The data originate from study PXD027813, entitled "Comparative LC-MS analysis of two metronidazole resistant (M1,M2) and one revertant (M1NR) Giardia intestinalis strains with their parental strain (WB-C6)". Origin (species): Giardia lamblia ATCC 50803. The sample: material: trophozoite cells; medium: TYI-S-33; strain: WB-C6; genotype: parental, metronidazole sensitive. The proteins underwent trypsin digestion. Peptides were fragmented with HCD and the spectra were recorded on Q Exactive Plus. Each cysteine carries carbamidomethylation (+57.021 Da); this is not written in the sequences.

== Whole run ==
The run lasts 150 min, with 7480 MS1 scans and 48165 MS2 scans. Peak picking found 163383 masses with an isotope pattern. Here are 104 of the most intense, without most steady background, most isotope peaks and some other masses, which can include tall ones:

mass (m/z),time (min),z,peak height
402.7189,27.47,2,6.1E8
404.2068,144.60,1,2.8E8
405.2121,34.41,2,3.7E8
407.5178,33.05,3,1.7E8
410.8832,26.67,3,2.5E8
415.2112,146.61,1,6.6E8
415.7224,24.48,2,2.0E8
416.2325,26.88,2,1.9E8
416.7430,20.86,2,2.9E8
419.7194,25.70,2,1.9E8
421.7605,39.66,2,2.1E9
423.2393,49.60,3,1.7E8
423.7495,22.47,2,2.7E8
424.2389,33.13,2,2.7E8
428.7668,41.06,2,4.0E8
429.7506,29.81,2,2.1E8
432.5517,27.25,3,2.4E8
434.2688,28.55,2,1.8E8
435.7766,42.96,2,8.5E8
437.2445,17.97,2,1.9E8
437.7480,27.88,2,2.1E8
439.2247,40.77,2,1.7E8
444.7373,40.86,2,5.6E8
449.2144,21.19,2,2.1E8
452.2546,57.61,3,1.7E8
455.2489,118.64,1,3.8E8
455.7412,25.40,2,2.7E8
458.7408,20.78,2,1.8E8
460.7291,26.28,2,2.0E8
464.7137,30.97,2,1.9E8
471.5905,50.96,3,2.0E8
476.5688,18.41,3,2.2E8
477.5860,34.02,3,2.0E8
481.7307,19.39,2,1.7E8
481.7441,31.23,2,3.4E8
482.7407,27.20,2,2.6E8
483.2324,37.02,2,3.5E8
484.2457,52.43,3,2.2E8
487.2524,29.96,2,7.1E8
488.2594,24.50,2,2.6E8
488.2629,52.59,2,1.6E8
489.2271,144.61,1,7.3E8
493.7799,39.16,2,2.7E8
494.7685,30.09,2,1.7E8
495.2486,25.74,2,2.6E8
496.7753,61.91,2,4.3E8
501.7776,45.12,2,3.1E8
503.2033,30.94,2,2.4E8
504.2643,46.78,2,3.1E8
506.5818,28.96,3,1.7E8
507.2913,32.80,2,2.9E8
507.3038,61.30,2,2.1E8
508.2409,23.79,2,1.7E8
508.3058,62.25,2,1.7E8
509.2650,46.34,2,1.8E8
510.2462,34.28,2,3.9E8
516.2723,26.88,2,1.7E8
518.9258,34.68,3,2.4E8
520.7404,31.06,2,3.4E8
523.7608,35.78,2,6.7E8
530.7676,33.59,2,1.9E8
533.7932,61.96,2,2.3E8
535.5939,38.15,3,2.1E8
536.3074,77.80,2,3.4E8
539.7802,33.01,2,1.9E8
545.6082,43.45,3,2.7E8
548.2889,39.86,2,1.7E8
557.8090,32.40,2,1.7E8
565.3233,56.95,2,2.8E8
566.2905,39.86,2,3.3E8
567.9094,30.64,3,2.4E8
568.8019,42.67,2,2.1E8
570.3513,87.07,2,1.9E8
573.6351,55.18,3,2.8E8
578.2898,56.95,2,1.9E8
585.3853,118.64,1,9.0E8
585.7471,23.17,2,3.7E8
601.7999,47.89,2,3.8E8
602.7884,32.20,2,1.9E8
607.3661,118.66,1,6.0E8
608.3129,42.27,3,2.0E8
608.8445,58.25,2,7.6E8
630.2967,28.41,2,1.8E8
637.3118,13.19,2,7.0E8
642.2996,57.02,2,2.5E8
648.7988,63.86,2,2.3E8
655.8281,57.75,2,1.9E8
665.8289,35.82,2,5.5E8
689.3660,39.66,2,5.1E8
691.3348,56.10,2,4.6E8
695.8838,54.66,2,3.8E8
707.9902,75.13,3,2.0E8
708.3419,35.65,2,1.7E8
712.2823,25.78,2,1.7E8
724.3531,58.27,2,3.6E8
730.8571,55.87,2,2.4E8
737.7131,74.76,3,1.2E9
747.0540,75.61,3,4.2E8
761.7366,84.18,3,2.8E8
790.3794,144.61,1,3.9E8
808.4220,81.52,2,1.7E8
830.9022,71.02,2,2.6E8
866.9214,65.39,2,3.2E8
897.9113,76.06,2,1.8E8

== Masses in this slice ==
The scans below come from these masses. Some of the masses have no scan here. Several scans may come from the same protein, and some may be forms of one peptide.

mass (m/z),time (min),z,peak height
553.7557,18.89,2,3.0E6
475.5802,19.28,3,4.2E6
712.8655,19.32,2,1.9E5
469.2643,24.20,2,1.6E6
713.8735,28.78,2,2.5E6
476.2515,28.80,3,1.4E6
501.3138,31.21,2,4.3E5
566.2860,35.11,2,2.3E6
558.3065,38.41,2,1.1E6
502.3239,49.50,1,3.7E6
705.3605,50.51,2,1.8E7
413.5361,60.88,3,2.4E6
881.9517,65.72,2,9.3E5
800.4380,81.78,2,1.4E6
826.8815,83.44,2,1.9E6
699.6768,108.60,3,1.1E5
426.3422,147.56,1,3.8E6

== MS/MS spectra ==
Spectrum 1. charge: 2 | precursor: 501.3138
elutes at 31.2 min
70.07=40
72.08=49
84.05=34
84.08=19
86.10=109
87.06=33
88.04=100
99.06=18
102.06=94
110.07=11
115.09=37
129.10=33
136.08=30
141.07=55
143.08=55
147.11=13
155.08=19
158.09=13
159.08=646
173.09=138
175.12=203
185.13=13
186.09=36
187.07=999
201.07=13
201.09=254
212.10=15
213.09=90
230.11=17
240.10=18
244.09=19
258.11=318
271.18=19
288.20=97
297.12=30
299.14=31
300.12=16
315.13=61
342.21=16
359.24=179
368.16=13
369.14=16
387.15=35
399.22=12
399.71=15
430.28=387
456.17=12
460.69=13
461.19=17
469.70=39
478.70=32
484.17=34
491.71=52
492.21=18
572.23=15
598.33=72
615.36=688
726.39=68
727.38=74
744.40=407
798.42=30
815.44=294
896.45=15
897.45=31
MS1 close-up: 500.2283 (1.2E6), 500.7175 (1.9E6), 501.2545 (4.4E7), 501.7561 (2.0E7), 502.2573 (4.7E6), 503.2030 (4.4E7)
Match: unknown

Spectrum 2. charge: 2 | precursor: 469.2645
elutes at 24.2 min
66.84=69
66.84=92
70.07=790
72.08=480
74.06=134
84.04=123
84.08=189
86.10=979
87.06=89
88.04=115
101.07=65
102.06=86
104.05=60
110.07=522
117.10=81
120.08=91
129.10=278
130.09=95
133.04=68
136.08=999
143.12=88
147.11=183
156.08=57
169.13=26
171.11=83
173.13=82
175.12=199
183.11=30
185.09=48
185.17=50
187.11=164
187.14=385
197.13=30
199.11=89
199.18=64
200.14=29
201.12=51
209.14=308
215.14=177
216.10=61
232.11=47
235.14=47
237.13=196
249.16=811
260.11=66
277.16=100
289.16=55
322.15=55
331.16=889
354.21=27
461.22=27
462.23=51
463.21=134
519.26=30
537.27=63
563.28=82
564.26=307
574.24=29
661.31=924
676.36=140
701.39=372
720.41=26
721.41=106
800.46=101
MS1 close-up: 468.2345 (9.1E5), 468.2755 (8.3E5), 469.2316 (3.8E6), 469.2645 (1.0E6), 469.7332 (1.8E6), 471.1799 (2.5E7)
Match: HVGLLENR
ID confidence: 0.95
Source protein: Outer dynein arm-docking complex subunit 2 (GL50803_00114462, A8BVD1)
Ions assigned:
66.84=69 ?
66.84=92 ?
70.07=790 ?
72.08=480 imm. V
74.06=134 ?
84.04=123 imm. E-H2O
84.08=189 ?
86.10=979 imm. L/I
87.06=89 imm. N
88.04=115 ?
101.07=65 ?
102.06=86 imm. E
104.05=60 ?
110.07=522 imm. H
117.10=81 ?
120.08=91 ?
129.10=278 ?
130.09=95 ?
133.04=68 ?
136.08=999 ?
143.12=88 ?
147.11=183 ?
156.08=57 ?
169.13=26 ?
171.11=83 ?
173.13=82 ?
175.12=199 y1
183.11=30 ?
185.09=48 ?
185.17=50 ?
187.11=164 ?
187.14=385 ?
197.13=30 ?
199.11=89 ?
199.18=64 ?
200.14=29 ?
201.12=51 ?
209.14=308 a2
215.14=177 ?
216.10=61 ?
232.11=47 ?
235.14=47 ?
237.13=196 b2
249.16=811 ?
260.11=66 ?
277.16=100 ?
289.16=55 y2
322.15=55 ?
331.16=889 ?
354.21=27 ?
461.22=27 ?
462.23=51 ?
463.21=134 ?
519.26=30 ?
537.27=63 ?
563.28=82 ?
564.26=307 ?
574.24=29 ?
661.31=924 ?
676.36=140 ?
701.39=372 y6
720.41=26 ?
721.41=106 ?
800.46=101 y7

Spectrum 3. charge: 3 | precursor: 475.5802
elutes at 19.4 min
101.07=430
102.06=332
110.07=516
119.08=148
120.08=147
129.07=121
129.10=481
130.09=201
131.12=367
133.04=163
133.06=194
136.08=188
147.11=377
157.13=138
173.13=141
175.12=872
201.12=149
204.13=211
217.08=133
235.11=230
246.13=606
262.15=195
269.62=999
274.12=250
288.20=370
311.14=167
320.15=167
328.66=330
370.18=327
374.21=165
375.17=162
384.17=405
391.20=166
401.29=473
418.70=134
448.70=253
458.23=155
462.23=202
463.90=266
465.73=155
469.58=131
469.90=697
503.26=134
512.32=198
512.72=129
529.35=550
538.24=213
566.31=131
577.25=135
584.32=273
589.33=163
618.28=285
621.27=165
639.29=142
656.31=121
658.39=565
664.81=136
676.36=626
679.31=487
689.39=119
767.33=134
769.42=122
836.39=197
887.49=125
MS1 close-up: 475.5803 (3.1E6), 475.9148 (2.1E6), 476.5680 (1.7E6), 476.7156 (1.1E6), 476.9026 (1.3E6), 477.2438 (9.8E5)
Match: HREDTQEQLIR
ID confidence: 0.99
Source protein: Outer dynein arm-docking complex subunit 2 (GL50803_00114462, A8BVD1)
Ions assigned:
101.07=430 imm. Q
102.06=332 imm. E
110.07=516 imm. H
119.08=148 ?
120.08=147 ?
129.07=121 ?
129.10=481 ?
130.09=201 ?
131.12=367 ?
133.04=163 ?
133.06=194 ?
136.08=188 ?
147.11=377 ?
157.13=138 ?
173.13=141 ?
175.12=872 y1
201.12=149 ?
204.13=211 ?
217.08=133 int DT
235.11=230 ?
246.13=606 ?
262.15=195 ?
269.62=999 b4++
274.12=250 ?
288.20=370 y2
311.14=167 b5-H2O++
320.15=167 b5++
328.66=330 ?
370.18=327 ?
374.21=165 ?
375.17=162 b6-H2O++
384.17=405 b6++
391.20=166 ?
401.29=473 y3
418.70=134 ?
448.70=253 b7++
458.23=155 ?
462.23=202 ?
463.90=266 ?
465.73=155 ?
469.58=131 precursor-H2O+++
469.90=697 precursor-NH3+++
503.26=134 ?
512.32=198 y4-NH3
512.72=129 b8++
529.35=550 y4
538.24=213 b4
566.31=131 ?
577.25=135 ?
584.32=273 ?
589.33=163 ?
618.28=285 ?
621.27=165 b5-H2O
639.29=142 b5
656.31=121 ?
658.39=565 y5
664.81=136 ?
676.36=626 ?
679.31=487 ?
689.39=119 ?
767.33=134 ?
769.42=122 y6-NH3
836.39=197 ?
887.49=125 y7
Apparently also in the isolation window: VSRPGSPEDEAQR (3+), giving y3 374.21, y4 503.26, b6 584.32, y5 618.28

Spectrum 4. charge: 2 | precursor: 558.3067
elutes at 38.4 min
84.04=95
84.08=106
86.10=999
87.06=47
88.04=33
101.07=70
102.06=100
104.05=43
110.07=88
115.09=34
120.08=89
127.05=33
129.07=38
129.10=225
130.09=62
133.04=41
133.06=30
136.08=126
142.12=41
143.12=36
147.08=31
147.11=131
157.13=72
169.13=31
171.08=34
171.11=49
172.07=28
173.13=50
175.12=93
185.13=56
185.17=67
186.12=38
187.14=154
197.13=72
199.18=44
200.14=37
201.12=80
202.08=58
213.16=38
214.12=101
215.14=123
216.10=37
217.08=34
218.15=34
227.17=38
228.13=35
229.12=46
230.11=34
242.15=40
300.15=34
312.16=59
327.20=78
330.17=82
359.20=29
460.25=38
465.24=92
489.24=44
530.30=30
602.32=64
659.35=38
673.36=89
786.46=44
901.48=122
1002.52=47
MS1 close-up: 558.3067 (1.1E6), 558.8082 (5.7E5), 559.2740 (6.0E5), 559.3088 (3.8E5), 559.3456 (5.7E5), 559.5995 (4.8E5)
Match: LTDLALNNNK
ID confidence: 0.99
Source protein: Protein phosphatases PP1 regulatory subunit SDS22 (GL50803_0017567, A8BU45)
Ions assigned:
84.04=95 ?
84.08=106 imm. K-NH3
86.10=999 imm. L/I
87.06=47 imm. N
88.04=33 imm. D
101.07=70 ?
102.06=100 ?
104.05=43 ?
110.07=88 ?
115.09=34 ?
120.08=89 ?
127.05=33 ?
129.07=38 ?
129.10=225 y1-H2O
130.09=62 y1-NH3
133.04=41 ?
133.06=30 ?
136.08=126 ?
142.12=41 ?
143.12=36 ?
147.08=31 ?
147.11=131 y1
157.13=72 int LA-CO
169.13=31 ?
171.08=34 ?
171.11=49 ?
172.07=28 ?
173.13=50 ?
175.12=93 ?
185.13=56 int LA
185.17=67 ?
186.12=38 ?
187.14=154 a2
197.13=72 b2-H2O
199.18=44 ?
200.14=37 int LN-CO
201.12=80 int DL-CO
202.08=58 ?
213.16=38 ?
214.12=101 ?
215.14=123 b2
216.10=37 ?
217.08=34 int TD
218.15=34 ?
227.17=38 ?
228.13=35 int LN
229.12=46 int DL
230.11=34 ?
242.15=40 ?
300.15=34 int DLA
312.16=59 b3-H2O
327.20=78 ?
330.17=82 b3
359.20=29 ?
460.25=38 ?
465.24=92 ?
489.24=44 y4
530.30=30 ?
602.32=64 y5
659.35=38 ?
673.36=89 y6
786.46=44 y7
901.48=122 y8
1002.52=47 y9

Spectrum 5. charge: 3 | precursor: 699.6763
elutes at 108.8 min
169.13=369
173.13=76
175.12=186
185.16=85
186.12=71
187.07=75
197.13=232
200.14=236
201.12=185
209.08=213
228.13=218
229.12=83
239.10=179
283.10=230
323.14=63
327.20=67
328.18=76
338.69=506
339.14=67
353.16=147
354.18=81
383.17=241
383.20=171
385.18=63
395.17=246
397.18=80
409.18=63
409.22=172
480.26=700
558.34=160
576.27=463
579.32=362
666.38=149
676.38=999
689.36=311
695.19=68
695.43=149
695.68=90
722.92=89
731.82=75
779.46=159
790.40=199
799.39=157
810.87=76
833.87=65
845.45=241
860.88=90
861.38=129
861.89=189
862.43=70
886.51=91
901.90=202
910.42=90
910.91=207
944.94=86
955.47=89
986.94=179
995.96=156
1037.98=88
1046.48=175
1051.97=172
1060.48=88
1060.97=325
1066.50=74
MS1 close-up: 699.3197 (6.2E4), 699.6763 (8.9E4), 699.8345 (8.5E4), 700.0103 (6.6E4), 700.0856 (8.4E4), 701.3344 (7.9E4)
Match: LGELAEFEEAYGVLSEQGR
ID confidence: 0.60
Source protein: Protein phosphatases PP1 regulatory subunit SDS22 (GL50803_0017567, A8BU45), if the peptide is right
Ions assigned:
169.13=369 ?
173.13=76 ?
175.12=186 y1
185.16=85 ?
186.12=71 ?
187.07=75 ?
197.13=232 ?
200.14=236 ?
201.12=185 ?
209.08=213 ?
228.13=218 ?
229.12=83 ?
239.10=179 ?
283.10=230 ?
323.14=63 ?
327.20=67 ?
328.18=76 ?
338.69=506 ?
339.14=67 ?
353.16=147 ?
354.18=81 ?
383.17=241 ?
383.20=171 ?
385.18=63 ?
395.17=246 ?
397.18=80 ?
409.18=63 ?
409.22=172 ?
480.26=700 ?
558.34=160 ?
576.27=463 y5
579.32=362 ?
666.38=149 ?
676.38=999 ?
689.36=311 y6
695.19=68 ?
695.43=149 ?
695.68=90 ?
722.92=89 ?
731.82=75 ?
779.46=159 ?
790.40=199 ?
799.39=157 ?
810.87=76 ?
833.87=65 ?
845.45=241 y8
860.88=90 ?
861.38=129 ?
861.89=189 ?
862.43=70 ?
886.51=91 ?
901.90=202 ?
910.42=90 ?
910.91=207 ?
944.94=86 ?
955.47=89 ?
986.94=179 ?
995.96=156 ?
1037.98=88 ?
1046.48=175 ?
1051.97=172 ?
1060.48=88 ?
1060.97=325 ?
1066.50=74 ?

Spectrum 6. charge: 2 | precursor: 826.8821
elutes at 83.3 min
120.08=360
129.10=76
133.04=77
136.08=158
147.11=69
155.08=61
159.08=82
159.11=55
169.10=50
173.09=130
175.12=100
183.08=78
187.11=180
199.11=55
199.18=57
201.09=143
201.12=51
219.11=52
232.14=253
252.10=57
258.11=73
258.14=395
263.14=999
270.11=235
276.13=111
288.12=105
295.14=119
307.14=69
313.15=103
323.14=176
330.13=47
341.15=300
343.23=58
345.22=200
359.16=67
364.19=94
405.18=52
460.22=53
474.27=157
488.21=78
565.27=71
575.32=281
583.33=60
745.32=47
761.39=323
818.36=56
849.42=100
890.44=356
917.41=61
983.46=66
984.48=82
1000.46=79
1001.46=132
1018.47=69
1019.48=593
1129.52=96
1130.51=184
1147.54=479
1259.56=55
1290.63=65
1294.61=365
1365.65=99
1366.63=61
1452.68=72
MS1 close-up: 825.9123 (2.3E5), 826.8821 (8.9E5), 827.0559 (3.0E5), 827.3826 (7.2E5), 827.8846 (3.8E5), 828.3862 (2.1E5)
Match: EASAFQEEWTELGR
ID confidence: 0.99
Source protein: Outer dynein arm-docking complex subunit 2 (GL50803_00114462, A8BVD1)
Ions assigned:
120.08=360 imm. F
129.10=76 ?
133.04=77 ?
136.08=158 ?
147.11=69 ?
155.08=61 ?
159.08=82 int AS
159.11=55 ?
169.10=50 ?
173.09=130 a2
175.12=100 y1
183.08=78 b2-H2O
187.11=180 ?
199.11=55 ?
199.18=57 ?
201.09=143 b2
201.12=51 ?
219.11=52 int AF
232.14=253 y2
252.10=57 ?
258.11=73 ?
258.14=395 ?
263.14=999 ?
270.11=235 b3-H2O
276.13=111 int FQ
288.12=105 b3
295.14=119 ?
307.14=69 ?
313.15=103 ?
323.14=176 ?
330.13=47 ?
341.15=300 b4-H2O
343.23=58 ?
345.22=200 y3
359.16=67 b4
364.19=94 ?
405.18=52 int FQE
460.22=53 ?
474.27=157 y4
488.21=78 b5-H2O
565.27=71 y9-H2O++
575.32=281 y5
583.33=60 ?
745.32=47 b7-H2O
761.39=323 y6
818.36=56 precursor-NH3++
849.42=100 ?
890.44=356 y7
917.41=61 ?
983.46=66 ?
984.48=82 ?
1000.46=79 ?
1001.46=132 y8-H2O
1018.47=69 ?
1019.48=593 y8
1129.52=96 y9-H2O
1130.51=184 y9-NH3
1147.54=479 y9
1259.56=55 ?
1290.63=65 ?
1294.61=365 y10
1365.65=99 y11
1366.63=61 ?
1452.68=72 y12

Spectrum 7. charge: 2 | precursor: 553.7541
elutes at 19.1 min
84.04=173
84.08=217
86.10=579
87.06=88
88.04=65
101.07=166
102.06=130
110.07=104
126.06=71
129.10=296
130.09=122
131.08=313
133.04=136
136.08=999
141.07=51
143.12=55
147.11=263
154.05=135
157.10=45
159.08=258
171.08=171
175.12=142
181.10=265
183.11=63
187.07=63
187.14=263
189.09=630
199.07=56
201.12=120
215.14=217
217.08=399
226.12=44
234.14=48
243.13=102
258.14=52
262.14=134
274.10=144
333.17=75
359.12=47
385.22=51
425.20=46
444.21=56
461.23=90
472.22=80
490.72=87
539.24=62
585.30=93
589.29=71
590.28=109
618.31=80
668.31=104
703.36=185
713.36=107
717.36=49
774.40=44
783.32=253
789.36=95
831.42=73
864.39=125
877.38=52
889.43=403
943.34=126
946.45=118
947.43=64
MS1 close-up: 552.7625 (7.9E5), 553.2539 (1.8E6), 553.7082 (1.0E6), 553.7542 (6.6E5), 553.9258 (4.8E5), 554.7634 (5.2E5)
Match: SEGELEQADK selected as M+1
ID confidence: 0.99
Source protein: Outer dynein arm-docking complex subunit 2 (GL50803_00114462, A8BVD1)
Ions assigned:
84.04=173 imm. E-H2O
84.08=217 imm. K-NH3
86.10=579 imm. L/I
87.06=88 ?
88.04=65 imm. D
101.07=166 imm. Q
102.06=130 imm. E
110.07=104 ?
126.06=71 ?
129.10=296 y1-H2O
130.09=122 y1-NH3
131.08=313 ?
133.04=136 ?
136.08=999 ?
141.07=51 ?
143.12=55 ?
147.11=263 y1
154.05=135 ?
157.10=45 ?
159.08=258 ?
171.08=171 ?
175.12=142 ?
181.10=265 ?
183.11=63 ?
187.07=63 ?
187.14=263 ?
189.09=630 a2
199.07=56 b2-H2O
201.12=120 ?
215.14=217 ?
217.08=399 b2
226.12=44 ?
234.14=48 ?
243.13=102 ?
258.14=52 ?
262.14=134 y2
274.10=144 b3
333.17=75 y3
359.12=47 ?
385.22=51 ?
425.20=46 ?
444.21=56 y4-NH3
461.23=90 y4
472.22=80 ?
490.72=87 ?
539.24=62 ?
585.30=93 ?
589.29=71 ?
590.28=109 y5
618.31=80 ?
668.31=104 ?
703.36=185 y6
713.36=107 ?
717.36=49 ?
774.40=44 ?
783.32=253 ?
789.36=95 ?
831.42=73 ?
864.39=125 ?
877.38=52 ?
889.43=403 y8
943.34=126 ?
946.45=118 ?
947.43=64 ?

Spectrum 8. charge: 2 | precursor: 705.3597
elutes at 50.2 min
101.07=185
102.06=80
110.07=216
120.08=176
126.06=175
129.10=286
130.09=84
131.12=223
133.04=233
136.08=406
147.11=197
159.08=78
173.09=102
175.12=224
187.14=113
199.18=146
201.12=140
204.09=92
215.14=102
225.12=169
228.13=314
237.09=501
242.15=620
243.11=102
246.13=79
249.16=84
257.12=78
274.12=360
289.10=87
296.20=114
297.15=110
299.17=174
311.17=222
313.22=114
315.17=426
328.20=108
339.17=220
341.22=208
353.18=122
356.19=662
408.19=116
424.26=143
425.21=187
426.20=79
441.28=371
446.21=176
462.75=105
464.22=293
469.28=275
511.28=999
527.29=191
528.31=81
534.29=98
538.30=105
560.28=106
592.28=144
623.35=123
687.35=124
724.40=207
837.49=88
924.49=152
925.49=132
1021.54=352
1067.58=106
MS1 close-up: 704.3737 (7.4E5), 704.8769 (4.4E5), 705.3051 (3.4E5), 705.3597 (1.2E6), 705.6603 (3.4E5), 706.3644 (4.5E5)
Match: [Gln->pyro-Glu]-QLQQQQLEQQR
ID confidence: 0.90
Source protein: Outer dynein arm-docking complex subunit 2 (GL50803_00114462, A8BVD1)
Ions assigned:
101.07=185 imm. Q
102.06=80 imm. E
110.07=216 ?
120.08=176 ?
126.06=175 ?
129.10=286 ?
130.09=84 ?
131.12=223 ?
133.04=233 ?
136.08=406 ?
147.11=197 ?
159.08=78 ?
173.09=102 ?
175.12=224 y1
187.14=113 ?
199.18=146 ?
201.12=140 ?
204.09=92 ?
215.14=102 ?
225.12=169 b2
228.13=314 ?
237.09=501 ?
242.15=620 ?
243.11=102 ?
246.13=79 ?
249.16=84 ?
257.12=78 ?
274.12=360 ?
289.10=87 ?
296.20=114 ?
297.15=110 ?
299.17=174 ?
311.17=222 ?
313.22=114 ?
315.17=426 ?
328.20=108 ?
339.17=220 ?
341.22=208 ?
353.18=122 b3
356.19=662 ?
408.19=116 ?
424.26=143 ?
425.21=187 ?
426.20=79 ?
441.28=371 ?
446.21=176 ?
462.75=105 ?
464.22=293 b4-NH3
469.28=275 ?
511.28=999 ?
527.29=191 ?
528.31=81 ?
534.29=98 ?
538.30=105 ?
560.28=106 y4
592.28=144 b5-NH3
623.35=123 ?
687.35=124 ?
724.40=207 ?
837.49=88 ?
924.49=152 ?
925.49=132 ?
1021.54=352 ?
1067.58=106 ?

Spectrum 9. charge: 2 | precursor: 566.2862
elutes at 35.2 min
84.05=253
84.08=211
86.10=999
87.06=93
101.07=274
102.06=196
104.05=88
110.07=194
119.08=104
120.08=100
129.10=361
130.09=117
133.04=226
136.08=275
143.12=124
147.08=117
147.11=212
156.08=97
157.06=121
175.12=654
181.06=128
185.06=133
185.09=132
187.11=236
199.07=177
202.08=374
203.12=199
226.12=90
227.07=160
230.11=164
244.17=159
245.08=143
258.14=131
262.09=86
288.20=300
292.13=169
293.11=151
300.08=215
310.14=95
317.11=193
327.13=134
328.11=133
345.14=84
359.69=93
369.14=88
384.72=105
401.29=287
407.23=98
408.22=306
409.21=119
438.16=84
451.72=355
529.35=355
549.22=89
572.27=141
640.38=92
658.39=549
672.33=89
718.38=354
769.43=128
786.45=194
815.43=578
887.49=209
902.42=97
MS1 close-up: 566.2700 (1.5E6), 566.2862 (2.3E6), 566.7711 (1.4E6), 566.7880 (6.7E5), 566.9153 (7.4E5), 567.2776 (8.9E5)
Relative to scan 3, the neutral mass is about 293.16 Da lighter. The peaks in common include scan 3's y1, y2, y3, y4, y5 and y7. Shifted by that mass: that scan's b4 to 245.08 (b2 here).
Match: EDTQEQLIR
ID confidence: 0.99
Source protein: Outer dynein arm-docking complex subunit 2 (GL50803_00114462, A8BVD1)
Ions assigned:
84.05=253 imm. E-H2O
84.08=211 ?
86.10=999 imm. L/I
87.06=93 ?
101.07=274 imm. Q
102.06=196 a1
104.05=88 ?
110.07=194 ?
119.08=104 ?
120.08=100 ?
129.10=361 ?
130.09=117 ?
133.04=226 ?
136.08=275 ?
143.12=124 ?
147.08=117 ?
147.11=212 ?
156.08=97 ?
157.06=121 ?
175.12=654 y1
181.06=128 ?
185.06=133 ?
185.09=132 ?
187.11=236 ?
199.07=177 ?
202.08=374 ?
203.12=199 ?
226.12=90 ?
227.07=160 b2-H2O
230.11=164 ?
244.17=159 ?
245.08=143 b2
258.14=131 ?
262.09=86 ?
288.20=300 y2
292.13=169 ?
293.11=151 ?
300.08=215 ?
310.14=95 ?
317.11=193 ?
327.13=134 int DTQ-H2O
328.11=133 b3-H2O
345.14=84 int DTQ
359.69=93 ?
369.14=88 ?
384.72=105 y6-H2O++
401.29=287 y3
407.23=98 ?
408.22=306 ?
409.21=119 ?
438.16=84 ?
451.72=355 ?
529.35=355 y4
549.22=89 ?
572.27=141 ?
640.38=92 y5-H2O
658.39=549 y5
672.33=89 ?
718.38=354 ?
769.43=128 y6-NH3
786.45=194 y6
815.43=578 ?
887.49=209 y7
902.42=97 ?

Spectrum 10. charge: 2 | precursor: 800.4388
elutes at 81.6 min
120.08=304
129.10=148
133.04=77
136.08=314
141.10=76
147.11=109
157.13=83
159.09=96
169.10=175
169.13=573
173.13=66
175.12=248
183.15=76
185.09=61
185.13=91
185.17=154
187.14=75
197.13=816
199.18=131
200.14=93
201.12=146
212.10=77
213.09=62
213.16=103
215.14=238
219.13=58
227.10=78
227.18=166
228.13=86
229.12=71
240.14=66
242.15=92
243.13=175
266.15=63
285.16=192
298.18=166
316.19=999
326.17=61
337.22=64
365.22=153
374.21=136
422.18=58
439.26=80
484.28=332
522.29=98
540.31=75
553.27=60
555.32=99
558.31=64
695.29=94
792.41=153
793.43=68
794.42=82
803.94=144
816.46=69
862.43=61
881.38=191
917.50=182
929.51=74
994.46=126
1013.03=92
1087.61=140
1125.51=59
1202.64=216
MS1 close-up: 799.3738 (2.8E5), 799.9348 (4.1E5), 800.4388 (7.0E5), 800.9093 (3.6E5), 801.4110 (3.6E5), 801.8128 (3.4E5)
Match: IGNIDGLTELNATIR
ID confidence: 0.90
Source protein: Protein phosphatases PP1 regulatory subunit SDS22 (GL50803_0017567, A8BU45)
Ions assigned:
120.08=304 ?
129.10=148 ?
133.04=77 ?
136.08=314 ?
141.10=76 ?
147.11=109 ?
157.13=83 ?
159.09=96 ?
169.10=175 ?
169.13=573 ?
173.13=66 ?
175.12=248 y1
183.15=76 ?
185.09=61 ?
185.13=91 ?
185.17=154 ?
187.14=75 ?
197.13=816 ?
199.18=131 ?
200.14=93 ?
201.12=146 ?
212.10=77 ?
213.09=62 ?
213.16=103 ?
215.14=238 ?
219.13=58 ?
227.10=78 ?
227.18=166 ?
228.13=86 ?
229.12=71 ?
240.14=66 ?
242.15=92 ?
243.13=175 ?
266.15=63 ?
285.16=192 b3
298.18=166 ?
316.19=999 ?
326.17=61 ?
337.22=64 ?
365.22=153 ?
374.21=136 ?
422.18=58 ?
439.26=80 ?
484.28=332 ?
522.29=98 ?
540.31=75 ?
553.27=60 ?
555.32=99 ?
558.31=64 ?
695.29=94 ?
792.41=153 ?
793.43=68 ?
794.42=82 ?
803.94=144 ?
816.46=69 y7
862.43=61 ?
881.38=191 ?
917.50=182 y8
929.51=74 ?
994.46=126 ?
1013.03=92 ?
1087.61=140 y10
1125.51=59 ?
1202.64=216 y11

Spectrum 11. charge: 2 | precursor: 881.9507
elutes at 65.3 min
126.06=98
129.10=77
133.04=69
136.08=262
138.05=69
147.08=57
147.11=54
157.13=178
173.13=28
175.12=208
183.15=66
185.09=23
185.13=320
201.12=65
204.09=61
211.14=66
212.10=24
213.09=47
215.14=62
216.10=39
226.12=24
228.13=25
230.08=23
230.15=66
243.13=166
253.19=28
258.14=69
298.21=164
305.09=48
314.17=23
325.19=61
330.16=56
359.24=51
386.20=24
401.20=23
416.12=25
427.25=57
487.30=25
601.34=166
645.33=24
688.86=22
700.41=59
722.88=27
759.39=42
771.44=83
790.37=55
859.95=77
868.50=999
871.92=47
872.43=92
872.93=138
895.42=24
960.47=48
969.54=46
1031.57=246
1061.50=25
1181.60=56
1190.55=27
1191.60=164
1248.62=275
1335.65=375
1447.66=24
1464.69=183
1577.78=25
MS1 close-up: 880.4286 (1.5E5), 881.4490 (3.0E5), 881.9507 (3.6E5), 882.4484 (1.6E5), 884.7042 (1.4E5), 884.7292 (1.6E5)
Match: AIIESGCYPAVNQAIR selected as M+1
ID confidence: 0.99
Source protein: Outer dynein arm-docking complex subunit 2 (GL50803_00114462, A8BVD1)
Ions assigned:
126.06=98 ?
129.10=77 ?
133.04=69 imm. C(cam)
136.08=262 imm. Y
138.05=69 ?
147.08=57 ?
147.11=54 ?
157.13=178 a2
173.13=28 ?
175.12=208 y1
183.15=66 ?
185.09=23 ?
185.13=320 b2
201.12=65 ?
204.09=61 ?
211.14=66 ?
212.10=24 ?
213.09=47 ?
215.14=62 int IE-CO
216.10=39 ?
226.12=24 ?
228.13=25 ?
230.08=23 ?
230.15=66 ?
243.13=166 int IE
253.19=28 ?
258.14=69 ?
298.21=164 b3
305.09=48 int SGC
314.17=23 ?
325.19=61 ?
330.16=56 int IES
359.24=51 y3
386.20=24 ?
401.20=23 ?
416.12=25 ?
427.25=57 b4
487.30=25 y4
601.34=166 y5
645.33=24 ?
688.86=22 ?
700.41=59 y6
722.88=27 ?
759.39=42 ?
771.44=83 y7
790.37=55 ?
859.95=77 ?
868.50=999 y8
871.92=47 ?
872.43=92 ?
872.93=138 ?
895.42=24 ?
960.47=48 ?
969.54=46 ?
1031.57=246 y9
1061.50=25 ?
1181.60=56 ?
1190.55=27 ?
1191.60=164 y10
1248.62=275 y11
1335.65=375 y12
1447.66=24 y13-NH3
1464.69=183 y13
1577.78=25 y14

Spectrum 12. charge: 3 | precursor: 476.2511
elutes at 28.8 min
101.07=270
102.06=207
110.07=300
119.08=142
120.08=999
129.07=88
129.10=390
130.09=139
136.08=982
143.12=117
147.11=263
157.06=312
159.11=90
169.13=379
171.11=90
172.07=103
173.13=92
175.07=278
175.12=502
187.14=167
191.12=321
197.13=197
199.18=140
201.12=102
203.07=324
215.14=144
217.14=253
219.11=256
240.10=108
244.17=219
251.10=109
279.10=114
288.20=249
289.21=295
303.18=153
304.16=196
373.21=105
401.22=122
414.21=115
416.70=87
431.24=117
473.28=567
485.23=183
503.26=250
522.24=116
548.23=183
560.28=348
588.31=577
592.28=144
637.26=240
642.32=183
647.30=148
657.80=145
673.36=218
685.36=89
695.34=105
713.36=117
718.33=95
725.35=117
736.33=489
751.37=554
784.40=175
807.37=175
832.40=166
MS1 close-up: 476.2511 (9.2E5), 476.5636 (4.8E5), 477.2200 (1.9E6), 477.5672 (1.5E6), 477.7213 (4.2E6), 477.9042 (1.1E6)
Match: QLQQQQLEQQR
ID confidence: 0.90
Source protein: Outer dynein arm-docking complex subunit 2 (GL50803_00114462, A8BVD1)
Ions assigned:
101.07=270 a1
102.06=207 imm. E
110.07=300 ?
119.08=142 ?
120.08=999 ?
129.07=88 ?
129.10=390 ?
130.09=139 ?
136.08=982 ?
143.12=117 ?
147.11=263 ?
157.06=312 ?
159.11=90 ?
169.13=379 ?
171.11=90 ?
172.07=103 ?
173.13=92 ?
175.07=278 ?
175.12=502 y1
187.14=167 ?
191.12=321 ?
197.13=197 ?
199.18=140 ?
201.12=102 ?
203.07=324 ?
215.14=144 ?
217.14=253 ?
219.11=256 ?
240.10=108 ?
244.17=219 ?
251.10=109 ?
279.10=114 ?
288.20=249 ?
289.21=295 ?
303.18=153 y2
304.16=196 ?
373.21=105 ?
401.22=122 y6++
414.21=115 y3-NH3
416.70=87 ?
431.24=117 y3
473.28=567 ?
485.23=183 ?
503.26=250 ?
522.24=116 ?
548.23=183 ?
560.28=348 y4
588.31=577 ?
592.28=144 ?
637.26=240 ?
642.32=183 ?
647.30=148 ?
657.80=145 ?
673.36=218 y5
685.36=89 ?
695.34=105 ?
713.36=117 ?
718.33=95 ?
725.35=117 ?
736.33=489 ?
751.37=554 ?
784.40=175 y6-NH3
807.37=175 ?
832.40=166 ?

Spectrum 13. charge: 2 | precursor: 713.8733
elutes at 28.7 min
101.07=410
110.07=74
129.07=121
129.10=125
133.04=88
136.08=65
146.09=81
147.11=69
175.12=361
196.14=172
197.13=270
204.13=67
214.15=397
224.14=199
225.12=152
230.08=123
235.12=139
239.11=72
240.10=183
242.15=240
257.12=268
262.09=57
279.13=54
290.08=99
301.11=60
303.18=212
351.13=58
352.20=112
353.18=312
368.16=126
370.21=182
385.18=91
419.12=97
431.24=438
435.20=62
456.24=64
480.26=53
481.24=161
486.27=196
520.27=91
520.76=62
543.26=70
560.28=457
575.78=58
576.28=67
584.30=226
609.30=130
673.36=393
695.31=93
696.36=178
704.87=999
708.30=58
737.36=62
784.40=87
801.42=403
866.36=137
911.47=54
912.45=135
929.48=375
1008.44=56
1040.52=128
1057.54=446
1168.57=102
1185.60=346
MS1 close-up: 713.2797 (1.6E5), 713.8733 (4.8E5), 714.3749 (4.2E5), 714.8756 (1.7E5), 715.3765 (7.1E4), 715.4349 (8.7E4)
The same neutral mass as scan 12, in a different charge state and at about the same time. Shared peaks include that scan's y1, y2, y3, y4 and y5.
Match: QLQQQQLEQQR
ID confidence: 0.99
Source protein: Outer dynein arm-docking complex subunit 2 (GL50803_00114462, A8BVD1)
Ions assigned:
101.07=410 a1
110.07=74 ?
129.07=121 ?
129.10=125 ?
133.04=88 ?
136.08=65 ?
146.09=81 ?
147.11=69 ?
175.12=361 y1
196.14=172 ?
197.13=270 ?
204.13=67 ?
214.15=397 a2
224.14=199 b2-H2O
225.12=152 b2-NH3
230.08=123 ?
235.12=139 ?
239.11=72 ?
240.10=183 ?
242.15=240 b2
257.12=268 int QQ
262.09=57 ?
279.13=54 ?
290.08=99 ?
301.11=60 ?
303.18=212 y2
351.13=58 ?
352.20=112 b3-H2O
353.18=312 b3-NH3
368.16=126 ?
370.21=182 b3
385.18=91 int QQQ
419.12=97 ?
431.24=438 y3
435.20=62 ?
456.24=64 y7-H2O++
480.26=53 b4-H2O
481.24=161 b4-NH3
486.27=196 ?
520.27=91 y8-H2O++
520.76=62 y8-NH3++
543.26=70 y4-NH3
560.28=457 y4
575.78=58 ?
576.28=67 ?
584.30=226 y9-H2O++
609.30=130 b5-NH3
673.36=393 y5
695.31=93 ?
696.36=178 ?
704.87=999 precursor-H2O++
708.30=58 ?
737.36=62 b6-NH3
784.40=87 y6-NH3
801.42=403 y6
866.36=137 ?
911.47=54 y7-H2O
912.45=135 y7-NH3
929.48=375 y7
1008.44=56 ?
1040.52=128 y8-NH3
1057.54=446 y8
1168.57=102 y9-NH3
1185.60=346 y9

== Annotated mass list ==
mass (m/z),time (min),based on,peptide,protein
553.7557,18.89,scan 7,SEGELEQADK selected as M+1,Outer dynein arm-docking complex subunit 2 (A8BVD1)
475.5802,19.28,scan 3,HREDTQEQLIR,Outer dynein arm-docking complex subunit 2 (A8BVD1)
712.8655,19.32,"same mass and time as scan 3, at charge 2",HREDTQEQLIR,Outer dynein arm-docking complex subunit 2 (A8BVD1)
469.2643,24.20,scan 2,HVGLLENR,Outer dynein arm-docking complex subunit 2 (A8BVD1)
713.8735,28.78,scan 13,QLQQQQLEQQR,Outer dynein arm-docking complex subunit 2 (A8BVD1)
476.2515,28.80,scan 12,QLQQQQLEQQR,Outer dynein arm-docking complex subunit 2 (A8BVD1)
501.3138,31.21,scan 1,unknown,-
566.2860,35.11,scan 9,EDTQEQLIR,Outer dynein arm-docking complex subunit 2 (A8BVD1)
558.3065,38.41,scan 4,LTDLALNNNK,Protein phosphatases PP1 regulatory subunit SDS22 (A8BU45)
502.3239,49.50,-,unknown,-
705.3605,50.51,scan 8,[Gln->pyro-Glu]-QLQQQQLEQQR,Outer dynein arm-docking complex subunit 2 (A8BVD1)
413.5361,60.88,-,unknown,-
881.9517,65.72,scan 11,AIIESGCYPAVNQAIR selected as M+1,Outer dynein arm-docking complex subunit 2 (A8BVD1)
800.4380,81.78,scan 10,IGNIDGLTELNATIR,Protein phosphatases PP1 regulatory subunit SDS22 (A8BU45)
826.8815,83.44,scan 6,EASAFQEEWTELGR,Outer dynein arm-docking complex subunit 2 (A8BVD1)
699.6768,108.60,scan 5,LGELAEFEEAYGVLSEQGR (uncertain),"Protein phosphatases PP1 regulatory subunit SDS22 (A8BU45), if the peptide is right"
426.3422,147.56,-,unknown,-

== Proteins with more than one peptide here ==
- Scans 2, 3, 6, 7, 8, 9, 11, 12 and 13: 7 peptides of Outer dynein arm-docking complex subunit 2 (GL50803_00114462, A8BVD1). These scans cover residues 152-159, 222-232, 240-253, 263-273, 290-299 and 312-327 of its 552 residues.
- Scans 4 and 10: 2 peptides of Protein phosphatases PP1 regulatory subunit SDS22 (GL50803_0017567, A8BU45). These scans cover residues 110-134 of its 593 residues. Scan 5 may belong here too.